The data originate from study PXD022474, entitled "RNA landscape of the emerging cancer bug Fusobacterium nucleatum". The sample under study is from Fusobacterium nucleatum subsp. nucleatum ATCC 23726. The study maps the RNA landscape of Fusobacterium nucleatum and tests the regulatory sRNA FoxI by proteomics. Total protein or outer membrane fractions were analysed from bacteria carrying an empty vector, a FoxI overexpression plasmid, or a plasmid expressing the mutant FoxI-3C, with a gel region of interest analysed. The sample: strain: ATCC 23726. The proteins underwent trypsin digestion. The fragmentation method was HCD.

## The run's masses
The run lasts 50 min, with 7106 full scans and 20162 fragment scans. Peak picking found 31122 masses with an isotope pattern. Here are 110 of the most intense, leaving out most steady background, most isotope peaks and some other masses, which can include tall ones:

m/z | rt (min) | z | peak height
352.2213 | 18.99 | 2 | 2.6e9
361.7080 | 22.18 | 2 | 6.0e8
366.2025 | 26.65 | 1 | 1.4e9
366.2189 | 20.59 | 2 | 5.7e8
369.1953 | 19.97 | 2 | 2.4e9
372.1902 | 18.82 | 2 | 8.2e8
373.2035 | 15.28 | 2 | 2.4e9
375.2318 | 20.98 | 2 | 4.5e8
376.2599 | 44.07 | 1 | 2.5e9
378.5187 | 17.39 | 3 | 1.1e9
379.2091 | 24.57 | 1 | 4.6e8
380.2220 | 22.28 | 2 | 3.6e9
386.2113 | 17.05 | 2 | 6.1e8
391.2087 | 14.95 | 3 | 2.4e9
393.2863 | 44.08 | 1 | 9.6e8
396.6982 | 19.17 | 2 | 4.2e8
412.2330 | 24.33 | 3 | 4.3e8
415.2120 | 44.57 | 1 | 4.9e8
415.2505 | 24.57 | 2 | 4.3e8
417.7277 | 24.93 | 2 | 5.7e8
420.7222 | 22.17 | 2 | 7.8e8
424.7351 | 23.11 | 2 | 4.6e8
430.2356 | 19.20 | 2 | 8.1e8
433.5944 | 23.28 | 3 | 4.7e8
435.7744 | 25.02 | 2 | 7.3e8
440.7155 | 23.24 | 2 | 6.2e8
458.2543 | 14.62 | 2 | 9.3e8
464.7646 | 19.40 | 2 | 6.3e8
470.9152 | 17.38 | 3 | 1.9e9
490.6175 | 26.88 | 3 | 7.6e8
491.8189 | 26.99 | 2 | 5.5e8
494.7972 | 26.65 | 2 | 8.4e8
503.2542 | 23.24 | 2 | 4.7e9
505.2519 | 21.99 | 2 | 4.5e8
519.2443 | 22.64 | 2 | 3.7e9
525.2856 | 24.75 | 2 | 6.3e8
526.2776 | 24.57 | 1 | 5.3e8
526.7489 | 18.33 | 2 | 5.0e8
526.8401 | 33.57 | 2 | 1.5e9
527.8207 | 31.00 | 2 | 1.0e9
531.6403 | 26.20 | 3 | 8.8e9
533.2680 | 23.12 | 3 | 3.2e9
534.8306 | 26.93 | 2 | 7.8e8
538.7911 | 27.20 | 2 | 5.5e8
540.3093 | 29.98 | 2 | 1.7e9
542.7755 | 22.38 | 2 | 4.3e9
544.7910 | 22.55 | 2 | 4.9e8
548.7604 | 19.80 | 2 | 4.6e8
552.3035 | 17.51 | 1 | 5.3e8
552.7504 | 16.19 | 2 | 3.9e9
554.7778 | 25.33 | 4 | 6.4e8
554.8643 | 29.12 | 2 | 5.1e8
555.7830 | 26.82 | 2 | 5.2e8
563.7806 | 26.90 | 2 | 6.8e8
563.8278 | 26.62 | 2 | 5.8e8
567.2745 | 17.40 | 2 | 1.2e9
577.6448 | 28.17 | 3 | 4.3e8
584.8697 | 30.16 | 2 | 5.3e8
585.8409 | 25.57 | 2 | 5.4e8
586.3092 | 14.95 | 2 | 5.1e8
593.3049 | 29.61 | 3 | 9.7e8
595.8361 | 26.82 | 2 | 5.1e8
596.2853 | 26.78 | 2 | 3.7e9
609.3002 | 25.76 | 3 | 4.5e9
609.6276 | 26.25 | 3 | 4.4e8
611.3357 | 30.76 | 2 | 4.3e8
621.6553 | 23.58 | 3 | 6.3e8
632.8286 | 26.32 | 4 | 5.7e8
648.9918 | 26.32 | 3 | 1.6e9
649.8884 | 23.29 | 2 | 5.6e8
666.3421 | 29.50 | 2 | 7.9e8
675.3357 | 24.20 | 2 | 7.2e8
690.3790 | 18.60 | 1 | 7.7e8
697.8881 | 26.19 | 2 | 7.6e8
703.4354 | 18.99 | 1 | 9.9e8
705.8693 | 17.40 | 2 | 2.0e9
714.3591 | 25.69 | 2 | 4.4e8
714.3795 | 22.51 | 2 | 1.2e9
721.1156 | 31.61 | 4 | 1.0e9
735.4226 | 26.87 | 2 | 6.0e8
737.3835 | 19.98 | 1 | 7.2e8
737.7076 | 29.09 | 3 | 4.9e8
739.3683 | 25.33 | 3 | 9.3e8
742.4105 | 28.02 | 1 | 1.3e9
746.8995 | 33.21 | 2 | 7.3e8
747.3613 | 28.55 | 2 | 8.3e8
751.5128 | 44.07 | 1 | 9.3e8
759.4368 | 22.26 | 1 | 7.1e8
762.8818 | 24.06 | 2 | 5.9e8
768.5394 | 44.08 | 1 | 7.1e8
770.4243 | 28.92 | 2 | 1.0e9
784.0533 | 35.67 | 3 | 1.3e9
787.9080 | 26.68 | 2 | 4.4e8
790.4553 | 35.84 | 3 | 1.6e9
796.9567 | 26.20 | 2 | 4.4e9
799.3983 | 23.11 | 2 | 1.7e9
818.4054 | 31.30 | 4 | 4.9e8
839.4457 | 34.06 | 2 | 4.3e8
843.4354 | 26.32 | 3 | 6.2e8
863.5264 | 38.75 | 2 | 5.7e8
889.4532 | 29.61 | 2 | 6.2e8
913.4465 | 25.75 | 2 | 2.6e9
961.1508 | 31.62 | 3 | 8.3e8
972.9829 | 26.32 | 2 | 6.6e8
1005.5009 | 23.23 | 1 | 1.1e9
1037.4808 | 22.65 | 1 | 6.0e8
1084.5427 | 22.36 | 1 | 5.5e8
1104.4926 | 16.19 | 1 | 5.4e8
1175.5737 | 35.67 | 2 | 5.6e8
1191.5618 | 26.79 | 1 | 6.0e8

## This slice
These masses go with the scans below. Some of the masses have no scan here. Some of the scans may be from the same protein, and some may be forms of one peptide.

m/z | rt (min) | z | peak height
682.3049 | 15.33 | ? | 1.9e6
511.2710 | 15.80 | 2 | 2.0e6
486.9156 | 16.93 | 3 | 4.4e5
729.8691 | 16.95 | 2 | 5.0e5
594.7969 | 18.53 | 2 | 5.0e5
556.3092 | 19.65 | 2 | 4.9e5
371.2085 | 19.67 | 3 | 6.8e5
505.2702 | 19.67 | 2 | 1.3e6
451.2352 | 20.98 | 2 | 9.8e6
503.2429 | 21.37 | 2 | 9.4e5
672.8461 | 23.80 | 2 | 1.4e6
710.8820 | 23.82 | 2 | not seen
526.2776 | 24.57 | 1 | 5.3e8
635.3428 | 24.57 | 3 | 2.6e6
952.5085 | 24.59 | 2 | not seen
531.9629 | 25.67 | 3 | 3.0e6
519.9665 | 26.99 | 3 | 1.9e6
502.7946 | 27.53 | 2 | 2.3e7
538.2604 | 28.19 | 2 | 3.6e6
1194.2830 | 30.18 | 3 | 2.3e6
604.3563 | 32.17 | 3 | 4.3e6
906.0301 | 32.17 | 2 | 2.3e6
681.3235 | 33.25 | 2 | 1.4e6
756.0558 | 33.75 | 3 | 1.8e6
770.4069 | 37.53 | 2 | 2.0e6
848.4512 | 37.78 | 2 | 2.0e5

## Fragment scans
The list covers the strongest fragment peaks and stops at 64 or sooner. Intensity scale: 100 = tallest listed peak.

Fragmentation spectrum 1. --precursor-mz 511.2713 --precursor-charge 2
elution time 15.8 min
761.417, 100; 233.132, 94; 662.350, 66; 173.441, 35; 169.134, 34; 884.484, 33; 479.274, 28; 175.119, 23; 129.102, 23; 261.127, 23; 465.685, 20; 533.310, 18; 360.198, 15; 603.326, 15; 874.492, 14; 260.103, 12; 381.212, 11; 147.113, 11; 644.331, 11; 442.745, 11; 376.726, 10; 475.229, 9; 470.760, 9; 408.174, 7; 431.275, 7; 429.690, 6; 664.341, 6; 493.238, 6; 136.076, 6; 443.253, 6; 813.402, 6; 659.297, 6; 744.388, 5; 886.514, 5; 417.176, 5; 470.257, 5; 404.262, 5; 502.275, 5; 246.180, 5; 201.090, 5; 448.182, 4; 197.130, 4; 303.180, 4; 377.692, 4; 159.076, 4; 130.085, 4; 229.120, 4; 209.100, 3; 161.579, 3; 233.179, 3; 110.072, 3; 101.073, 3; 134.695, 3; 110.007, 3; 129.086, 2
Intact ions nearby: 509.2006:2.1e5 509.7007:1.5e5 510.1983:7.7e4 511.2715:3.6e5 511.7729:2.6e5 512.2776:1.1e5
Best candidate: M[Oxidation]IVEETKR - 99%
Labelled peaks:
y6 761.417
a2 233.132
y5 662.350
p-CH4SO++ 479.274
y1 175.119
b2 261.127
y4 533.310
b3 360.198
y7 874.492
y6++ 381.212
y5-H2O 644.331
y6-NH3 744.388
y3 404.262
p-H2O++ 502.275
b2-CH4SO 197.130
internal-VE 229.120

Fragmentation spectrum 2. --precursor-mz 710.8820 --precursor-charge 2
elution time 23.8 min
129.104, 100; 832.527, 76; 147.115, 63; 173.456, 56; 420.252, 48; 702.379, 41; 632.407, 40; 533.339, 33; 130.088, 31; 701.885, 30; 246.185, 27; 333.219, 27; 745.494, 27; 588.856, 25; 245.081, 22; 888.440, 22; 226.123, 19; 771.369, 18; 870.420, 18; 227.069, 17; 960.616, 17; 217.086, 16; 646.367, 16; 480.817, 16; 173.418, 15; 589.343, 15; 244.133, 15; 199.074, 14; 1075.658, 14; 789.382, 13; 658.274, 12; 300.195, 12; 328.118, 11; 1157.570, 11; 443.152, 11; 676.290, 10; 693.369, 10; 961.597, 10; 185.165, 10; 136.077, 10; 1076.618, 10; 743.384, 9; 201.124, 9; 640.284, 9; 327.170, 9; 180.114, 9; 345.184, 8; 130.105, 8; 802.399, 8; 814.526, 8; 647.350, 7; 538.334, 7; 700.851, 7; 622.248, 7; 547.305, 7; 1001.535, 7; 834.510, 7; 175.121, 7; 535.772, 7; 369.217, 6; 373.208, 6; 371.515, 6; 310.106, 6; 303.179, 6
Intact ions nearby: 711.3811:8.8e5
Best candidate: EDTDKSIVLSSVK - 50%; or EDTDKSIVISSVK - 50%
Labelled peaks under the best match:
y1-H2O 129.104
y8 832.527
y1 147.115
y4 420.252
p-NH3++ 702.379
y6 632.407
y5 533.339
y1-NH3 130.088
p-H2O++ 701.885
y2 246.185
y3 333.219
y7 745.494
y11++ 588.856
b2 245.081
b8 888.440
b7-H2O 771.369
b2-H2O 227.069
y9 960.616
a2 217.086
y12++ 646.367
y9++ 480.817
internal-DK 244.133
y10 1075.658
b7 789.382
b6-H2O 658.274
internal-SIV 300.195
b3-H2O 328.118
b4-H2O 443.152
b6 676.290
internal-TDK-H2O 327.170
internal-TDK 345.184
y1-H2O iso1 130.105
y8-H2O 814.526
y10++ 538.334
b9 1001.535

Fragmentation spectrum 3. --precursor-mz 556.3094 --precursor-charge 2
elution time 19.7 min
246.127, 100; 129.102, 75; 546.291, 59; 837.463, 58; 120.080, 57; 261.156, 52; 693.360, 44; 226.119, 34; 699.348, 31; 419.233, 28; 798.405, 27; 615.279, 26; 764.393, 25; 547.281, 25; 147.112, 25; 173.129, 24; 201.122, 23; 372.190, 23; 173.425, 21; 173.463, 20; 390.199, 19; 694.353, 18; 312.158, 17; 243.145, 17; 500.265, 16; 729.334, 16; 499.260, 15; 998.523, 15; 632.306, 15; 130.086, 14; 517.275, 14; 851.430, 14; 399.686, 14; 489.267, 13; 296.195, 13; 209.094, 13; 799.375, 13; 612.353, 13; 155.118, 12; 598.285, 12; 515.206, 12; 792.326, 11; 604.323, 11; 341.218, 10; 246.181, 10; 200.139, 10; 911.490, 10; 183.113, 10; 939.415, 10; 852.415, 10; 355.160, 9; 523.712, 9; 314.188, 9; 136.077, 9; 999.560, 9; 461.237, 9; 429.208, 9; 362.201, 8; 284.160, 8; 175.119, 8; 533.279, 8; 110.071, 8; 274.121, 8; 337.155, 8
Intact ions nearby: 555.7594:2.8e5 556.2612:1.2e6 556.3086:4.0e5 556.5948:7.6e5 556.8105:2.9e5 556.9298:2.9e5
Best candidate: ISIVTHEANK - 98%
Labelled peaks:
y1-H2O 129.102
y2 261.156
y6 699.348
y7 798.405
y1 147.112
a2 173.129
b2 201.122
y2-H2O 243.145
y9 998.523
y1-NH3 130.086
b3-H2O 296.195
y5 598.285
y8 911.490
b2-H2O 183.113
y4 461.237
Imm-H 110.071

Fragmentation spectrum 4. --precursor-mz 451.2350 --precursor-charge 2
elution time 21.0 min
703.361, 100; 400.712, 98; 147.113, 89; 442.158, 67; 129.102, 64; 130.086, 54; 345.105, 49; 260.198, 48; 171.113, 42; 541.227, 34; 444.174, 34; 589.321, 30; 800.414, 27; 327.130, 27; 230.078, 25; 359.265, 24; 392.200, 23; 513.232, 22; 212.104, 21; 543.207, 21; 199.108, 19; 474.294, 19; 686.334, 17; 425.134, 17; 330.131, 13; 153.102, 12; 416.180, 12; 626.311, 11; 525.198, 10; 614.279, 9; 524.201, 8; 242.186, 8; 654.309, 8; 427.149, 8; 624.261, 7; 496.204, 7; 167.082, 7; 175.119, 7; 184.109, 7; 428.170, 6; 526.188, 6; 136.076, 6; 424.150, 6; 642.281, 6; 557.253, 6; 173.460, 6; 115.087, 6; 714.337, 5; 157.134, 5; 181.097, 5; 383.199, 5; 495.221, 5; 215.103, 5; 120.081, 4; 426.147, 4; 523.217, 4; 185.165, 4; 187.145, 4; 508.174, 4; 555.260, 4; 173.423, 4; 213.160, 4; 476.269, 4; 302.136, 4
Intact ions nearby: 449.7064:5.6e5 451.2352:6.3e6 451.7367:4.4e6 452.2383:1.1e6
Best candidate: TPNDDVLK - 99%
Labelled peaks:
y6 703.361
y7++ 400.712
y1 147.113
internal-PNDD 442.158
y1-H2O 129.102
y1-NH3 130.086
internal-NDD 345.105
y2 260.198
a2 171.113
internal-PNDDV 541.227
internal-NDDV 444.174
y5 589.321
y7 800.414
internal-PND 327.130
internal-ND 230.078
y3 359.265
y7-NH3++ 392.200
internal-PN 212.104
b5 543.207
b2 199.108
y4 474.294
y6-NH3 686.334
internal-DDV 330.131
b5-H2O 525.198
a6 614.279
y2-H2O 242.186
internal-PNDDVL 654.309
b6-H2O 624.261
internal-PN-CO 184.109
b6 642.281
b2-H2O 181.097
internal-DV 215.103
internal-VL-CO 185.165
internal-VL 213.160

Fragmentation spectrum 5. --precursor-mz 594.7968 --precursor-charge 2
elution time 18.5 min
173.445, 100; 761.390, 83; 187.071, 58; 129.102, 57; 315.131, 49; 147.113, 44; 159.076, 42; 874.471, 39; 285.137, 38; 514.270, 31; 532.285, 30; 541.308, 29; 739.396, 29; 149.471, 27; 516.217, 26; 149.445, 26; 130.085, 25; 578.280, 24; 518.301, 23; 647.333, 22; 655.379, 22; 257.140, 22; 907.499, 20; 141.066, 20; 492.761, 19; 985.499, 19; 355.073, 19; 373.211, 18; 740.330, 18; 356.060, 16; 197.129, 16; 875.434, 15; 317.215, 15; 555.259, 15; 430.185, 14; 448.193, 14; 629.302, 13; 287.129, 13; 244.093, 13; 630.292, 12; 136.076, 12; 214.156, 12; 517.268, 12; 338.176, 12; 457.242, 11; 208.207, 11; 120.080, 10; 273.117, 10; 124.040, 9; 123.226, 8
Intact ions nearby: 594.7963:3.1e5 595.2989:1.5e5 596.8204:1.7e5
Best candidate: GEQINESNAVK - 99%
Labelled peaks:
y7 761.390
b2 187.071
y1-H2O 129.102
b3 315.131
y1 147.113
a2 159.076
y8 874.471
y1-NH3 130.085
y5 518.301
y6 647.333
y9-H2O++ 492.761
y9-NH3 985.499
b7-H2O 740.330
y3 317.215

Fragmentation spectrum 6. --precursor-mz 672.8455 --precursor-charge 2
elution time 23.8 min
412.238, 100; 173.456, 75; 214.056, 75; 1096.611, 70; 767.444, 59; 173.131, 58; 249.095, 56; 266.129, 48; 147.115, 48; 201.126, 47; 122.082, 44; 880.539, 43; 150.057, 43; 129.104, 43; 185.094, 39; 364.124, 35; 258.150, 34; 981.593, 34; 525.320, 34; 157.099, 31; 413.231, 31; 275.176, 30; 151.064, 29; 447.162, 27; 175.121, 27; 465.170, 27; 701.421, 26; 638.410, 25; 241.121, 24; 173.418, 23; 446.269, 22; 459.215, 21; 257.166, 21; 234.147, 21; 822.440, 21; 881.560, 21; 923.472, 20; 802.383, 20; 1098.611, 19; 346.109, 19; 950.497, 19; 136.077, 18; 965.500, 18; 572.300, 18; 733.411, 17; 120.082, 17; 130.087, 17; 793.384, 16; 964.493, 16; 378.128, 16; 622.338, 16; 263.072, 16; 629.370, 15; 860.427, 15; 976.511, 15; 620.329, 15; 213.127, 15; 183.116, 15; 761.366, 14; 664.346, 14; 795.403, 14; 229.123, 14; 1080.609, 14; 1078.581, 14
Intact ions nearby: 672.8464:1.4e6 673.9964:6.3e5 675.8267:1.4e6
Best candidate: TM[Oxidation]DTIELIHQK - 99%
Labelled peaks:
y3 412.238
y9 1096.611
y6 767.444
b2 249.095
y1 147.115
y7 880.539
y1-H2O 129.104
b2-CH4SO 185.094
b3 364.124
y2-NH3 258.150
y8 981.593
y4 525.320
y2 275.176
b4-H2O 447.162
b4 465.170
y5 638.410
internal-DTIE 459.215
y2-H2O 257.166
b7-H2O 802.383
b3-H2O 346.109
y1-NH3 130.087
y10++ 622.338
p-NH3++ 664.346

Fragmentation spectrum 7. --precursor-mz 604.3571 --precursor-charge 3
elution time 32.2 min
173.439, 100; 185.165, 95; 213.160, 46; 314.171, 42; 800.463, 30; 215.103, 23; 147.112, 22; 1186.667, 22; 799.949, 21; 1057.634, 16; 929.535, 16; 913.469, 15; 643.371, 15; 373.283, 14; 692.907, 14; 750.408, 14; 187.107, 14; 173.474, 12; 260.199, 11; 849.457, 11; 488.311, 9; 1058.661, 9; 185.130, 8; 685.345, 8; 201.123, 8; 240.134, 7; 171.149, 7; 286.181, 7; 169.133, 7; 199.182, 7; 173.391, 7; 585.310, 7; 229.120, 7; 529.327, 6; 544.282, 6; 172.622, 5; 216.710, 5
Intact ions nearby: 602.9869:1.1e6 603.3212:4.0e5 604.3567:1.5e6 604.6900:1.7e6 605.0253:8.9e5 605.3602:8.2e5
Best candidate: IVVDVVEKENVVDLLK - 99%
Labelled peaks:
a2 185.165
b2 213.160
internal-VVD 314.171
internal-VD 215.103
y1 147.112
y10 1186.667
y14++ 799.949
y9 1057.634
y8 929.535
y11++ 643.371
y3 373.283
y12++ 692.907
y13++ 750.408
internal-VD-CO 187.107
y2 260.199
y4 488.311
internal-VE-CO 201.123
internal-VE 229.120

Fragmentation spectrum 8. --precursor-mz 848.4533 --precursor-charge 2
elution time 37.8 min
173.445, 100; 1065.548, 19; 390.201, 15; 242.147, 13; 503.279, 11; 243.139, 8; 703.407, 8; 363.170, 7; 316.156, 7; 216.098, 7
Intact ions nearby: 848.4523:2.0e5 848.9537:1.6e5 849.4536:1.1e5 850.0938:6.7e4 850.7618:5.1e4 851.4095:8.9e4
Best candidate: GAIEFLSQFSILNEK - 90%
Labelled peaks:
y9 1065.548
y3 390.201
b3 242.147
y4 503.279
y6 703.407

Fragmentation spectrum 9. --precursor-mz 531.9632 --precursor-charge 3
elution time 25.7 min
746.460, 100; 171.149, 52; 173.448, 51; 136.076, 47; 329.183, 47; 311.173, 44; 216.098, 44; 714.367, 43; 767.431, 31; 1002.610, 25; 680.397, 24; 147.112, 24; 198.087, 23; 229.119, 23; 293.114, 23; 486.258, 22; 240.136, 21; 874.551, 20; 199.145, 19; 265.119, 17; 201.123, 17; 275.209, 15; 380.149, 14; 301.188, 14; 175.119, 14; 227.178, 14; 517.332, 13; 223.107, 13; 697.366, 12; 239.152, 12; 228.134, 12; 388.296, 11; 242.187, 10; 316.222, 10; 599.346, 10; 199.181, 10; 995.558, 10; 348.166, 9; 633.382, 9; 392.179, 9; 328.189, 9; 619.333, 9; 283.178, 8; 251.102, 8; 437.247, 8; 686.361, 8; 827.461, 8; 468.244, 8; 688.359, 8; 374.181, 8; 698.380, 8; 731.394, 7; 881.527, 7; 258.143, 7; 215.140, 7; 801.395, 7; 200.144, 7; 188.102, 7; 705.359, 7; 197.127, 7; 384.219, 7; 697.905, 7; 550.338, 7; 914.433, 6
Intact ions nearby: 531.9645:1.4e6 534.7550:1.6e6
Best candidate: KEEVLDLSYEIKK - 99%
Labelled peaks:
Imm-Y 136.076
b6 714.367
y6 767.431
y5 680.397
y1 147.112
b4 486.258
b2-H2O 240.136
y2 275.209
y4 517.332
y3 388.296
b5 599.346
y8 995.558
b7 827.461
b4-H2O 468.244
b2 258.143
y6++ 384.219
Probable second peptide in the scan: VVEYVEKPVIVYR, 3+, precursor 531.64. Ions: y1 175.119, b2 199.145, b3 328.189, y4 550.338, y6 746.460, y7 874.551

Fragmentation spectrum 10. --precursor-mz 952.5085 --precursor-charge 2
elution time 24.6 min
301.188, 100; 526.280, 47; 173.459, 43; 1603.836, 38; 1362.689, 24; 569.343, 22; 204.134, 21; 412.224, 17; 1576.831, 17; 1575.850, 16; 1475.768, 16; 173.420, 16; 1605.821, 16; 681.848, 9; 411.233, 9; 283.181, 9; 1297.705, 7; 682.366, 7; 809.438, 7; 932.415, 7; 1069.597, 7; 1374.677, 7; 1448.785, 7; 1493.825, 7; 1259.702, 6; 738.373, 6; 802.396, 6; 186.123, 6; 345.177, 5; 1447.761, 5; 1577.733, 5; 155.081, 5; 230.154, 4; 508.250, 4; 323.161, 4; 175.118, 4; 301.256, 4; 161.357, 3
Best candidate: TKDYVIDREIEIQPGK - 99%
Labelled peaks:
y3 301.188
b13 1603.836
b11 1362.689
y2 204.134
y4-NH3 412.224
b12 1475.768
b11++ 681.848
y4-H2O 411.233
y11 1297.705
y9 1069.597
y2-H2O 186.123
b3 345.177
internal-PG 155.081
b2 230.154

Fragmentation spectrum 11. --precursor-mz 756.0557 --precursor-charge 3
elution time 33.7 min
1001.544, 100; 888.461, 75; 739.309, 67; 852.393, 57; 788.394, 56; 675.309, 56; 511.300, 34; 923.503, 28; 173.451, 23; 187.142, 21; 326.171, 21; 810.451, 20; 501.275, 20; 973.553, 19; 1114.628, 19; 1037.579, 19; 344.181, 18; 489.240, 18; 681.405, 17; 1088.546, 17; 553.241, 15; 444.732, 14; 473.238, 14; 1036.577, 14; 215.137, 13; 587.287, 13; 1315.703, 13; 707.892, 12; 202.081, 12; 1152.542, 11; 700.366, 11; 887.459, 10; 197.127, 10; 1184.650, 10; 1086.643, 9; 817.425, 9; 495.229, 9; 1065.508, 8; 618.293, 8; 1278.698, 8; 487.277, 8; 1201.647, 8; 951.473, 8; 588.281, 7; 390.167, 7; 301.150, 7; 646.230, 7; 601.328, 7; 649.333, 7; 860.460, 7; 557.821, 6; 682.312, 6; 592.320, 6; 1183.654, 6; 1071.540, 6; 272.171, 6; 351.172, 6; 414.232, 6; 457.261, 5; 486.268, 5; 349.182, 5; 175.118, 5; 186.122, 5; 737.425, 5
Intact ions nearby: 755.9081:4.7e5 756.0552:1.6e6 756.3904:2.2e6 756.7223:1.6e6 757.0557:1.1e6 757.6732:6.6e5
Best candidate: SELRYPAAIISNVLGEGM[Oxidation]SSR - 99%
Labelled peaks:
b9 1001.544
b8 888.461
y7 739.309
y8 852.393
y8-CH4SO 788.394
y7-CH4SO 675.309
b9++ 501.275
a9 973.553
b10 1114.628
y5-CH4SO 489.240
y5 553.241
b8++ 444.732
b12 1315.703
b13++ 707.892
y11 1152.542
y9-CH4SO 887.459
b11-NH3 1184.650
b7 817.425
y10 1065.508
b11 1201.647
y9 951.473
internal-SNV 301.150
b11++ 601.328
b5 649.333
a8 860.460
b10++ 557.821
b11-H2O++ 592.320
b11-H2O 1183.654
b4 486.268
y3 349.182
y1 175.118

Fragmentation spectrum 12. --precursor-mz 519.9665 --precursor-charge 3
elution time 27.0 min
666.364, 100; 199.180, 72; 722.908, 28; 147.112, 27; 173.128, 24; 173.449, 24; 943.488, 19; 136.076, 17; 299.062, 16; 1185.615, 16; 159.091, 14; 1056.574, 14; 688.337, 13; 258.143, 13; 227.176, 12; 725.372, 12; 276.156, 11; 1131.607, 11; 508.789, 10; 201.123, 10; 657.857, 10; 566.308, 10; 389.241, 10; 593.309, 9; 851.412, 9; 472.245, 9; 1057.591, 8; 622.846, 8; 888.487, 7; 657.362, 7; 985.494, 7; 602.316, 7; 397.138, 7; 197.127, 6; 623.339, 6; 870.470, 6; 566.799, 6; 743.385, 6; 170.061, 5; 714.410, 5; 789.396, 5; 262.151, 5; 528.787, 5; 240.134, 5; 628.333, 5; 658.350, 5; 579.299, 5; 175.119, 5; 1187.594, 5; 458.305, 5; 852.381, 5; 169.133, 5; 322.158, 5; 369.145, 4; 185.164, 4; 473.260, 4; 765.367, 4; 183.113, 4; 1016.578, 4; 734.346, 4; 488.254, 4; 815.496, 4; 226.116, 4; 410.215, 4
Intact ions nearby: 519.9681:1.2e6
Best candidate: IISLDKVREDIEK - 99%
Labelled peaks:
y11++ 666.364
a2 199.180
y12++ 722.908
y1 147.112
internal-IS-CO 173.128
y2-H2O 258.143
b2 227.176
y2 276.156
y9 1131.607
y8++ 508.789
internal-IS 201.123
y11-NH3++ 657.857
y9++ 566.308
y3 389.241
y10++ 622.846
y7 888.487
y11-H2O++ 657.362
y7-H2O 870.470
internal-IS-H2O 183.113
y8 1016.578

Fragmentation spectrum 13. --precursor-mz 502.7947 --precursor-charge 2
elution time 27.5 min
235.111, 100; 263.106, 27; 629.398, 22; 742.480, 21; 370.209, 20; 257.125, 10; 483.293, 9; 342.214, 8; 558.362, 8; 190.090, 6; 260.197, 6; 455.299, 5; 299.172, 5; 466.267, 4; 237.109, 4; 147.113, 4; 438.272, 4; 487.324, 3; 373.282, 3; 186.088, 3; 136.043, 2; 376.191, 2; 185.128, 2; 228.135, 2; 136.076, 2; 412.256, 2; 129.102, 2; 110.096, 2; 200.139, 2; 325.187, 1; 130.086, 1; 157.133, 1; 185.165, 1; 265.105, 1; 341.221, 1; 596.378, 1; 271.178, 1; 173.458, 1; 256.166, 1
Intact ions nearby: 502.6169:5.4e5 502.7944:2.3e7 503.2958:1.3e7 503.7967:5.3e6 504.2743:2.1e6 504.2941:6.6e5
Best candidate: KALDM[Oxidation]GIIK - 65%
Labelled peaks:
y2 260.197
y1 147.113
y3 373.282
y1-H2O 129.102
b2 200.139
y1-NH3 130.086

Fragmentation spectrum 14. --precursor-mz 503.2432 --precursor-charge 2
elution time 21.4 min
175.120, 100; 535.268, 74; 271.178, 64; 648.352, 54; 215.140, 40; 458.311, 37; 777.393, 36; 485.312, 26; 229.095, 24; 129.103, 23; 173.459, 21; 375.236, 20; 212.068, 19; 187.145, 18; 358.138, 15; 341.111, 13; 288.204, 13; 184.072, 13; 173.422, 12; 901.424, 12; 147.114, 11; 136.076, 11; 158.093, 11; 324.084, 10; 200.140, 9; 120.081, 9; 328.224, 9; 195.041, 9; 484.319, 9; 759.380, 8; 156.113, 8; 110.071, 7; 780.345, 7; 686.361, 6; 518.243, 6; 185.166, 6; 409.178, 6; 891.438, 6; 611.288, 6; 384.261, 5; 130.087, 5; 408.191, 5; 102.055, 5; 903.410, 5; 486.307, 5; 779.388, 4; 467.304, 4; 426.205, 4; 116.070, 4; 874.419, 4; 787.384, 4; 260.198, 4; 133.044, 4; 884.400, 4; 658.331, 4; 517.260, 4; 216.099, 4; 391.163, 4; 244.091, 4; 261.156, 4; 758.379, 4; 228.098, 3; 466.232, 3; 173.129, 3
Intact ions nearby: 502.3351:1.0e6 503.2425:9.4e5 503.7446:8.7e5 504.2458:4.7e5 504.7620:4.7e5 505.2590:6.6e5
Best candidate: NNEIC[Carbamidomethyl]SIR - 99%
Labelled peaks:
y1 175.120
y4 535.268
y2-NH3 271.178
y5 648.352
y6 777.393
b2 229.095
y3 375.236
b2-NH3 212.068
b3 358.138
b3-NH3 341.111
y2 288.204
y1-NH3 158.093
y6-H2O 759.380
y4-NH3 518.243
y7 891.438
Imm-E 102.055
y7-NH3 874.419
Imm-C(cam) 133.044
y4-H2O 517.260

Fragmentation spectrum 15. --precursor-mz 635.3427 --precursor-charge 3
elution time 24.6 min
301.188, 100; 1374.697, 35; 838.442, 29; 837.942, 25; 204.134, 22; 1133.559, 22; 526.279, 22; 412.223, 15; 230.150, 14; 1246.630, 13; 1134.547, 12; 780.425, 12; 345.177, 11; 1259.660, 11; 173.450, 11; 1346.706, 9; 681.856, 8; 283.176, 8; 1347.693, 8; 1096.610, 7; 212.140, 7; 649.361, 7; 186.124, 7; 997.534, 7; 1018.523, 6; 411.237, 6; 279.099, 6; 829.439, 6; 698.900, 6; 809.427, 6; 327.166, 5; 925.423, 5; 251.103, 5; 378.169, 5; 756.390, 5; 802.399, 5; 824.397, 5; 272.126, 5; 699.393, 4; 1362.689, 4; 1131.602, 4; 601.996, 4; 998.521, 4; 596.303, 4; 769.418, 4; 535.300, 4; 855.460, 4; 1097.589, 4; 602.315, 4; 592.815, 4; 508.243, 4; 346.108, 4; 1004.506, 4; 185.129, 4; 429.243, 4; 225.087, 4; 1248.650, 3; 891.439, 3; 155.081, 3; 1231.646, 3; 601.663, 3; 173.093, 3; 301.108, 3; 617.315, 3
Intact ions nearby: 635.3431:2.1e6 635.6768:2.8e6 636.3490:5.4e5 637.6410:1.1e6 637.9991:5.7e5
The same neutral mass as scan 10, in a different charge state and at about the same time. The peaks in common include that scan's b2, b3, b11, b11++, y2 and y3.
Best candidate: TKDYVIDREIEIQPGK - 99%
Labelled peaks:
y3 301.188
y14++ iso1 838.442
y14++ 837.942
y2 204.134
y4-NH3 412.223
b2 230.150
y13++ 780.425
b3 345.177
b11++ 681.856
y3-H2O 283.176
b2-H2O 212.140
y11++ 649.361
y2-H2O 186.124
y4-H2O 411.237
internal-DY 279.099
y14-NH3++ 829.439
y12++ 698.900
b3-H2O 327.166
internal-DY-CO 251.103
internal-DYV 378.169
b11 1362.689
y15+++ iso1 601.996
y9++ 535.300
y10++ 592.815
b4 508.243
y4 429.243
internal-PG 155.081
y15+++ 601.663
b3++ 173.093

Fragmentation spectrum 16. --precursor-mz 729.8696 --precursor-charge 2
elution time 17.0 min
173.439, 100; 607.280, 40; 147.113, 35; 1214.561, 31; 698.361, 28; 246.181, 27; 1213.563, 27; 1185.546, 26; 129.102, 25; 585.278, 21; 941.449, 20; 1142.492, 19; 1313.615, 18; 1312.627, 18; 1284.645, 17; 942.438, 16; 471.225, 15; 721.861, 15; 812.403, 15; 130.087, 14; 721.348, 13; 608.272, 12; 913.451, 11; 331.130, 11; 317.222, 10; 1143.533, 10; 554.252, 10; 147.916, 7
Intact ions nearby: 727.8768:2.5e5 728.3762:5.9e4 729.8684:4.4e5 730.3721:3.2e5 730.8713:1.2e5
Relative to scan 5, the neutral mass is about 270.15 Da heavier. Recurring here: scan 5's y1 and y3. Shifted by that mass: that scan's b3 to 585.278 (b5 here).
Best candidate: NRGEQINESNAVK - 99%
Labelled peaks:
b11++ 607.280
y1 147.113
b11 iso1 1214.561
b6 698.361
y2 246.181
b11 1213.563
y1-H2O 129.102
b5 585.278
b8 941.449
b12 1312.627
b8++ 471.225
b7 812.403
y1-NH3 130.087
p-NH3++ 721.348
a8 913.451
y3 317.222

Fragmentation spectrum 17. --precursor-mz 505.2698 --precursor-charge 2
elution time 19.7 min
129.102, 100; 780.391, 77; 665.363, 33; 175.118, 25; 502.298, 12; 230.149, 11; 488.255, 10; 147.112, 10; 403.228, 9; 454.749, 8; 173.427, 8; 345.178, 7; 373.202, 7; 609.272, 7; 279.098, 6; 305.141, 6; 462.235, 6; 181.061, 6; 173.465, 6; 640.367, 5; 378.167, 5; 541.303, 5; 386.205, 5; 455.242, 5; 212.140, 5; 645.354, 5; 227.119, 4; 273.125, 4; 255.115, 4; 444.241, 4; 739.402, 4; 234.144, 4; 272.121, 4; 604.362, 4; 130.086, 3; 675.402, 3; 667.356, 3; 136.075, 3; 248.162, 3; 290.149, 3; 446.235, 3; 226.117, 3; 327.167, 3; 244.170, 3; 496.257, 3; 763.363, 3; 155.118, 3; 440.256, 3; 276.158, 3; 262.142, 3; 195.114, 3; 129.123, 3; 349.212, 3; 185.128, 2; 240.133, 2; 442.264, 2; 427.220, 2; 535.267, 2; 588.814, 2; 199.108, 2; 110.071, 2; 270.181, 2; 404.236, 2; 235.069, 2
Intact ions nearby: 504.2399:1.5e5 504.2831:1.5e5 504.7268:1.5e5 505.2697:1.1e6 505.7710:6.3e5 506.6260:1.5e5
Relative to scan 10, this peptide measures about 894.48 Da lighter. Recurring here: that scan's b2 and b3. Shifted by that mass: that scan's y9 to 175.118 (y1 here), y11 to 403.228 (y3 here).
Best candidate: TKDYVIDR - 99%
Labelled peaks:
y6 780.391
y5 665.363
y1 175.118
y4 502.298
b2 230.149
y3 403.228
y7++ 454.749
b3 345.178
internal-DY 279.098
internal-DYV 378.167
y3-NH3 386.205
b2-H2O 212.140
Imm-Y 136.075
y2 290.149
y7-NH3++ 446.235
b3-H2O 327.167
p-H2O++ 496.257
y6-NH3 763.363

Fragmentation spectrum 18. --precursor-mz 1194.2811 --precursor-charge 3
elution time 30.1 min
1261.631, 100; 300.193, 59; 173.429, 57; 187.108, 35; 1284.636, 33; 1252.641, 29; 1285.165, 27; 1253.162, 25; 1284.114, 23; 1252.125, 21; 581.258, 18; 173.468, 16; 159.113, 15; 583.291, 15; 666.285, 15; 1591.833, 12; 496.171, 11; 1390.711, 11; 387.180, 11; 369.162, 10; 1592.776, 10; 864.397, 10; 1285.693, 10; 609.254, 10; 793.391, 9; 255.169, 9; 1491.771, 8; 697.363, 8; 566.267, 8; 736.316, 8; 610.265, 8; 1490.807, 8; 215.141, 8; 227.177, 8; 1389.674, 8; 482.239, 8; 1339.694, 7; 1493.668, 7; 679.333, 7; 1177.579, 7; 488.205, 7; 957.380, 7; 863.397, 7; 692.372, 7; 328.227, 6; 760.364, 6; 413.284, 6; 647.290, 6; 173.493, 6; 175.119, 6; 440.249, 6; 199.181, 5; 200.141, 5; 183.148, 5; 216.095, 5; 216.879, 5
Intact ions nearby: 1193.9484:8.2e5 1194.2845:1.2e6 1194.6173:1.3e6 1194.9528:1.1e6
Best candidate: SVIITGNN[Deamidated]TIPTSTIM[Oxidation]SELTTKPGSVQNYNNLR - 15%; or SVIITGNNTIPTSTIM[Oxidation]SELTTKPGSVQNYNNLR as its M+1 isotope - 10%; or SVIITGN[Deamidated]NTIPTSTIM[Oxidation]SELTTKPGSVQNYNNLR - 10%
Labelled peaks under the best match:
y11 1261.631
b3 300.193
b2 187.108
a2 159.113
y14 1591.833
y6 793.391
y1 175.119

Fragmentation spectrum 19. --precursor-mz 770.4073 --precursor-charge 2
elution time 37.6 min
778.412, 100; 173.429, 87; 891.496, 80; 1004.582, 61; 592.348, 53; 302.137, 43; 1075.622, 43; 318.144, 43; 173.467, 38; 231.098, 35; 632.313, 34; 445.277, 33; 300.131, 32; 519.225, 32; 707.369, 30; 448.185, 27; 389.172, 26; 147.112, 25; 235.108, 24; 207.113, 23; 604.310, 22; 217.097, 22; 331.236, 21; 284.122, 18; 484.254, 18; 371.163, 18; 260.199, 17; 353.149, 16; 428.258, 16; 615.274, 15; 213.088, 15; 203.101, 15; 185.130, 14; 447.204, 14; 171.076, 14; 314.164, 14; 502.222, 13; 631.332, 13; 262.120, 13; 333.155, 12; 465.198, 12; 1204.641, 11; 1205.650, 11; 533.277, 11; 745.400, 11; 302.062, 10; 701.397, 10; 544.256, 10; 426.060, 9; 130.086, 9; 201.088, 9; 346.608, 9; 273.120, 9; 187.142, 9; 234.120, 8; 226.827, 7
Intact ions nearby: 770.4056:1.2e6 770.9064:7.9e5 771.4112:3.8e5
Best candidate: FSTEALLADFNALK - 99%
Labelled peaks:
y7 778.412
y8 891.496
y9 1004.582
y5 592.348
internal-TEA 302.137
y10 1075.622
b3-H2O 318.144
internal-TE 231.098
y4 445.277
y6 707.369
internal-ADFN 448.185
y1 147.112
b2 235.108
a2 207.113
b2-H2O 217.097
y3 331.236
y2 260.199
y4-NH3 428.258
internal-TE-H2O 213.088
internal-AL 185.130
internal-FN 262.120
internal-FNA 333.155
b4 465.198
y11 1204.641
y11 iso1 1205.650
y1-NH3 130.086
internal-EA 201.088

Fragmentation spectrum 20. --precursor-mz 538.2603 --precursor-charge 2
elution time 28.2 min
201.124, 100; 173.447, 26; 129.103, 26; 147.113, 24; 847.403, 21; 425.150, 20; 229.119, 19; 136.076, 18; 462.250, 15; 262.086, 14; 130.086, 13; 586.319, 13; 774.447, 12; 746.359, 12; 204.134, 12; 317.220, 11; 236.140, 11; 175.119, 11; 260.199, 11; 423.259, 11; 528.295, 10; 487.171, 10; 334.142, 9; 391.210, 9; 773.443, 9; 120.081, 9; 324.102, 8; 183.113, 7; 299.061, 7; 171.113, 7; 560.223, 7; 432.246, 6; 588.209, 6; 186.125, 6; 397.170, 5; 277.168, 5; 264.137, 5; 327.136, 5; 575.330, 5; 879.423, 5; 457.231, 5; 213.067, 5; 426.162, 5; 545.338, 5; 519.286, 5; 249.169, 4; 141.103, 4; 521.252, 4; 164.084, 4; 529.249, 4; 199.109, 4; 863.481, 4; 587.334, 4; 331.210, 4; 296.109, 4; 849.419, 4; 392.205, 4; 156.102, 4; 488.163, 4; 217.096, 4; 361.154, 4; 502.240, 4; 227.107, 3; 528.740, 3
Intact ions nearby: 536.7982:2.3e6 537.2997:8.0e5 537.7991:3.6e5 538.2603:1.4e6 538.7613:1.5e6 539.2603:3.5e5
Best candidate: DLTC[Carbamidomethyl]YYIK - 99%
Labelled peaks:
a2 201.124
y1-H2O 129.103
y1 147.113
y6 847.403
internal-TC[Carbamidomethyl]Y 425.150
b2 229.119
Imm-Y 136.076
y1-NH3 130.086
y4 586.319
y5 746.359
y2 260.199
y3 423.259
internal-TC[Carbamidomethyl]YY 588.209
p-H2O++ 529.249

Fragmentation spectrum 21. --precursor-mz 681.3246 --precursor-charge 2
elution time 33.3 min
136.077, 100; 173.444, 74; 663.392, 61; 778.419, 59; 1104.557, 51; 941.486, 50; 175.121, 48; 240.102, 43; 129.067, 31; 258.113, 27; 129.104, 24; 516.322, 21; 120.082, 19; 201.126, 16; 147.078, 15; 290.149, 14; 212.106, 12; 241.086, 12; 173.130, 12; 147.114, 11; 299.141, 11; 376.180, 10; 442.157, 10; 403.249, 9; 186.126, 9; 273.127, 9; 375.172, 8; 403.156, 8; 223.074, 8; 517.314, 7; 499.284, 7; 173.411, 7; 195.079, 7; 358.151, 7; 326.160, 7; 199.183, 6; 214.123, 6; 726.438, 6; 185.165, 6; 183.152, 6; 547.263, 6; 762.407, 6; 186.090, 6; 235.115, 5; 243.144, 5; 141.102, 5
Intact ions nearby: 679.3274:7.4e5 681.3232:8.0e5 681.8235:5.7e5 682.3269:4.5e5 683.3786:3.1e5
Best candidate: EQYYDFLLDR - 99%
Labelled peaks:
Imm-Y 136.077
y5 663.392
y6 778.419
y8 1104.557
y7 941.486
y1 175.121
b2-H2O 240.102
b2 258.113
y4 516.322
Imm-F 120.082
y2 290.149
b2-NH3 241.086
y2-NH3 273.127

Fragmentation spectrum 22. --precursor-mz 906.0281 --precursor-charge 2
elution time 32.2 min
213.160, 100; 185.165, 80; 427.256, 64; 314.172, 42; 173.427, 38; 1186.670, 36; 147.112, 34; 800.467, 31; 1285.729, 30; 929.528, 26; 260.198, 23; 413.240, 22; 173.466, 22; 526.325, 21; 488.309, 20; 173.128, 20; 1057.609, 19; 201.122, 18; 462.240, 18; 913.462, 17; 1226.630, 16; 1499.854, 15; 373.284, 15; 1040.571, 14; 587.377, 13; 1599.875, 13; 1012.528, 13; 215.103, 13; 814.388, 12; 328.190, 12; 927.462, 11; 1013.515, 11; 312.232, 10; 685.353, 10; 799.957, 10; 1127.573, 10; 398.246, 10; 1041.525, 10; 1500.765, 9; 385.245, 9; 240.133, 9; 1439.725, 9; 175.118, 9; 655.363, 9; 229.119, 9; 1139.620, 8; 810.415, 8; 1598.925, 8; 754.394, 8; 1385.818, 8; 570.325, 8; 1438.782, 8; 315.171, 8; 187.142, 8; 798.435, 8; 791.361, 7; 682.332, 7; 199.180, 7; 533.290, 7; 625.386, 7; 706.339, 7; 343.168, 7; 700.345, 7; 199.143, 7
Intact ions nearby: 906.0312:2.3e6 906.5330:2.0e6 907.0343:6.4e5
The same neutral mass as scan 7, in a different charge state and at about the same time. Recurring here: that scan's b2, y1, y2, y3, y4, y8, y10 and y14++.
Best candidate: IVVDVVEKENVVDLLK - 99%
Labelled peaks:
b2 213.160
a2 185.165
b4 427.256
internal-VVD 314.172
y10 1186.670
y1 147.112
y11 1285.729
y8 929.528
y2 260.198
internal-VVDV 413.240
b5 526.325
y4 488.309
y9 1057.609
internal-VE-CO 201.122
y13 1499.854
y3 373.284
y5 587.377
internal-VD 215.103
internal-VVE 328.190
b3 312.232
y14++ 799.957
internal-VE 229.119
y14 1598.925
b13 1438.782
b6 625.386
internal-VV 199.143

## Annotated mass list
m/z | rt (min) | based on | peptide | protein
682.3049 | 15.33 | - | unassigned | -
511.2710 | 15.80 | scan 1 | M[Oxidation]IVEETKR | arsenite-transporting ATPase (D5REL6)
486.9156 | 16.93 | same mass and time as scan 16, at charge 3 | NRGEQINESNAVK | Methyltransferase domain protein (D5RBN9)
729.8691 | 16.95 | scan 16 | NRGEQINESNAVK | Methyltransferase domain protein (D5RBN9)
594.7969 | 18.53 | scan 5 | GEQINESNAVK | Methyltransferase domain protein (D5RBN9)
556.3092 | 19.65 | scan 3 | ISIVTHEANK | Methyltransferase domain protein (D5RBN9)
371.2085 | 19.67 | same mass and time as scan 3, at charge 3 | ISIVTHEANK | Methyltransferase domain protein (D5RBN9)
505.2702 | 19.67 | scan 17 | TKDYVIDR | Outer membrane protein, OMP85 family (D5REY3)
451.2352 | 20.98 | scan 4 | TPNDDVLK | Outer membrane protein, OMP85 family (D5REY3)
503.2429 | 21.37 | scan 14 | NNEIC[Carbamidomethyl]SIR | arsenite-transporting ATPase (D5REL6)
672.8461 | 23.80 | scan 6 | TM[Oxidation]DTIELIHQK | arsenite-transporting ATPase (D5REL6)
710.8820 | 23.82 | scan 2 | EDTDKSIVLSSVK (I or L uncertain) | Outer membrane protein, OMP85 family (D5REY3)
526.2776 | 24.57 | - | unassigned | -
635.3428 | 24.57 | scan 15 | TKDYVIDREIEIQPGK | Outer membrane protein, OMP85 family (D5REY3)
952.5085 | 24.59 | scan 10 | TKDYVIDREIEIQPGK | Outer membrane protein, OMP85 family (D5REY3)
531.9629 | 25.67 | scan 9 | KEEVLDLSYEIKK | Peptidase M16 inactive domain protein (D5RAC9)
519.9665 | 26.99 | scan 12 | IISLDKVREDIEK | Peptidase M16 inactive domain protein (D5RAC9)
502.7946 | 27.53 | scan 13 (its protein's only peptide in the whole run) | KALDM[Oxidation]GIIK (uncertain) | DUF2207 domain-containing protein (D5RCH0), if the peptide is right (rests on one peptide)
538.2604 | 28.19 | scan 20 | DLTC[Carbamidomethyl]YYIK | Peptidase M16 inactive domain protein (D5RAC9)
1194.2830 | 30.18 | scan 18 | SVIITGNN[Deamidated]TIPTSTIM[Oxidation]SELTTKPGSVQNYNNLR (only a guess) | Outer membrane protein, OMP85 family (D5REY3), if the peptide is right
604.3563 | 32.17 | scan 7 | IVVDVVEKENVVDLLK | Outer membrane protein, OMP85 family (D5REY3)
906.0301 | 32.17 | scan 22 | IVVDVVEKENVVDLLK | Outer membrane protein, OMP85 family (D5REY3)
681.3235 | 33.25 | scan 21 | EQYYDFLLDR | Methyltransferase domain protein (D5RBN9)
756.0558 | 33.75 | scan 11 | SELRYPAAIISNVLGEGM[Oxidation]SSR | Peptidase M16 inactive domain protein (D5RAC9)
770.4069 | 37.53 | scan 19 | FSTEALLADFNALK | Outer membrane protein, OMP85 family (D5REY3)
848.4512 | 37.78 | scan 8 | GAIEFLSQFSILNEK | Methyltransferase domain protein (D5RBN9)

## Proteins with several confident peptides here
- Scans 1, 6 and 14: 3 peptides of arsenite-transporting ATPase (HMPREF0397_1651, D5REL6). These scans cover residues 184-194, 204-211 and 219-226 of its 396 residues.
- Scans 2, 4, 7, 10, 15, 17, 19 and 22: 6 peptides of Outer membrane protein, OMP85 family (HMPREF0397_1768, D5REY3). These scans cover residues 58-71, 92-107, 118-130 and 290-313 of its 702 residues. Scan 18 may belong here too.
- Scans 3, 5, 8, 16 and 21: 5 peptides of Methyltransferase domain protein (HMPREF0397_0624, D5RBN9). These scans cover residues 182-194, 198-212, 289-298 and 302-311 of its 517 residues.
- Scans 9, 11, 12 and 20: 4 peptides of Peptidase M16 inactive domain protein (HMPREF0397_0164, D5RAC9). These scans cover residues 84-91, 214-226, 251-271 and 369-381 of its 408 residues.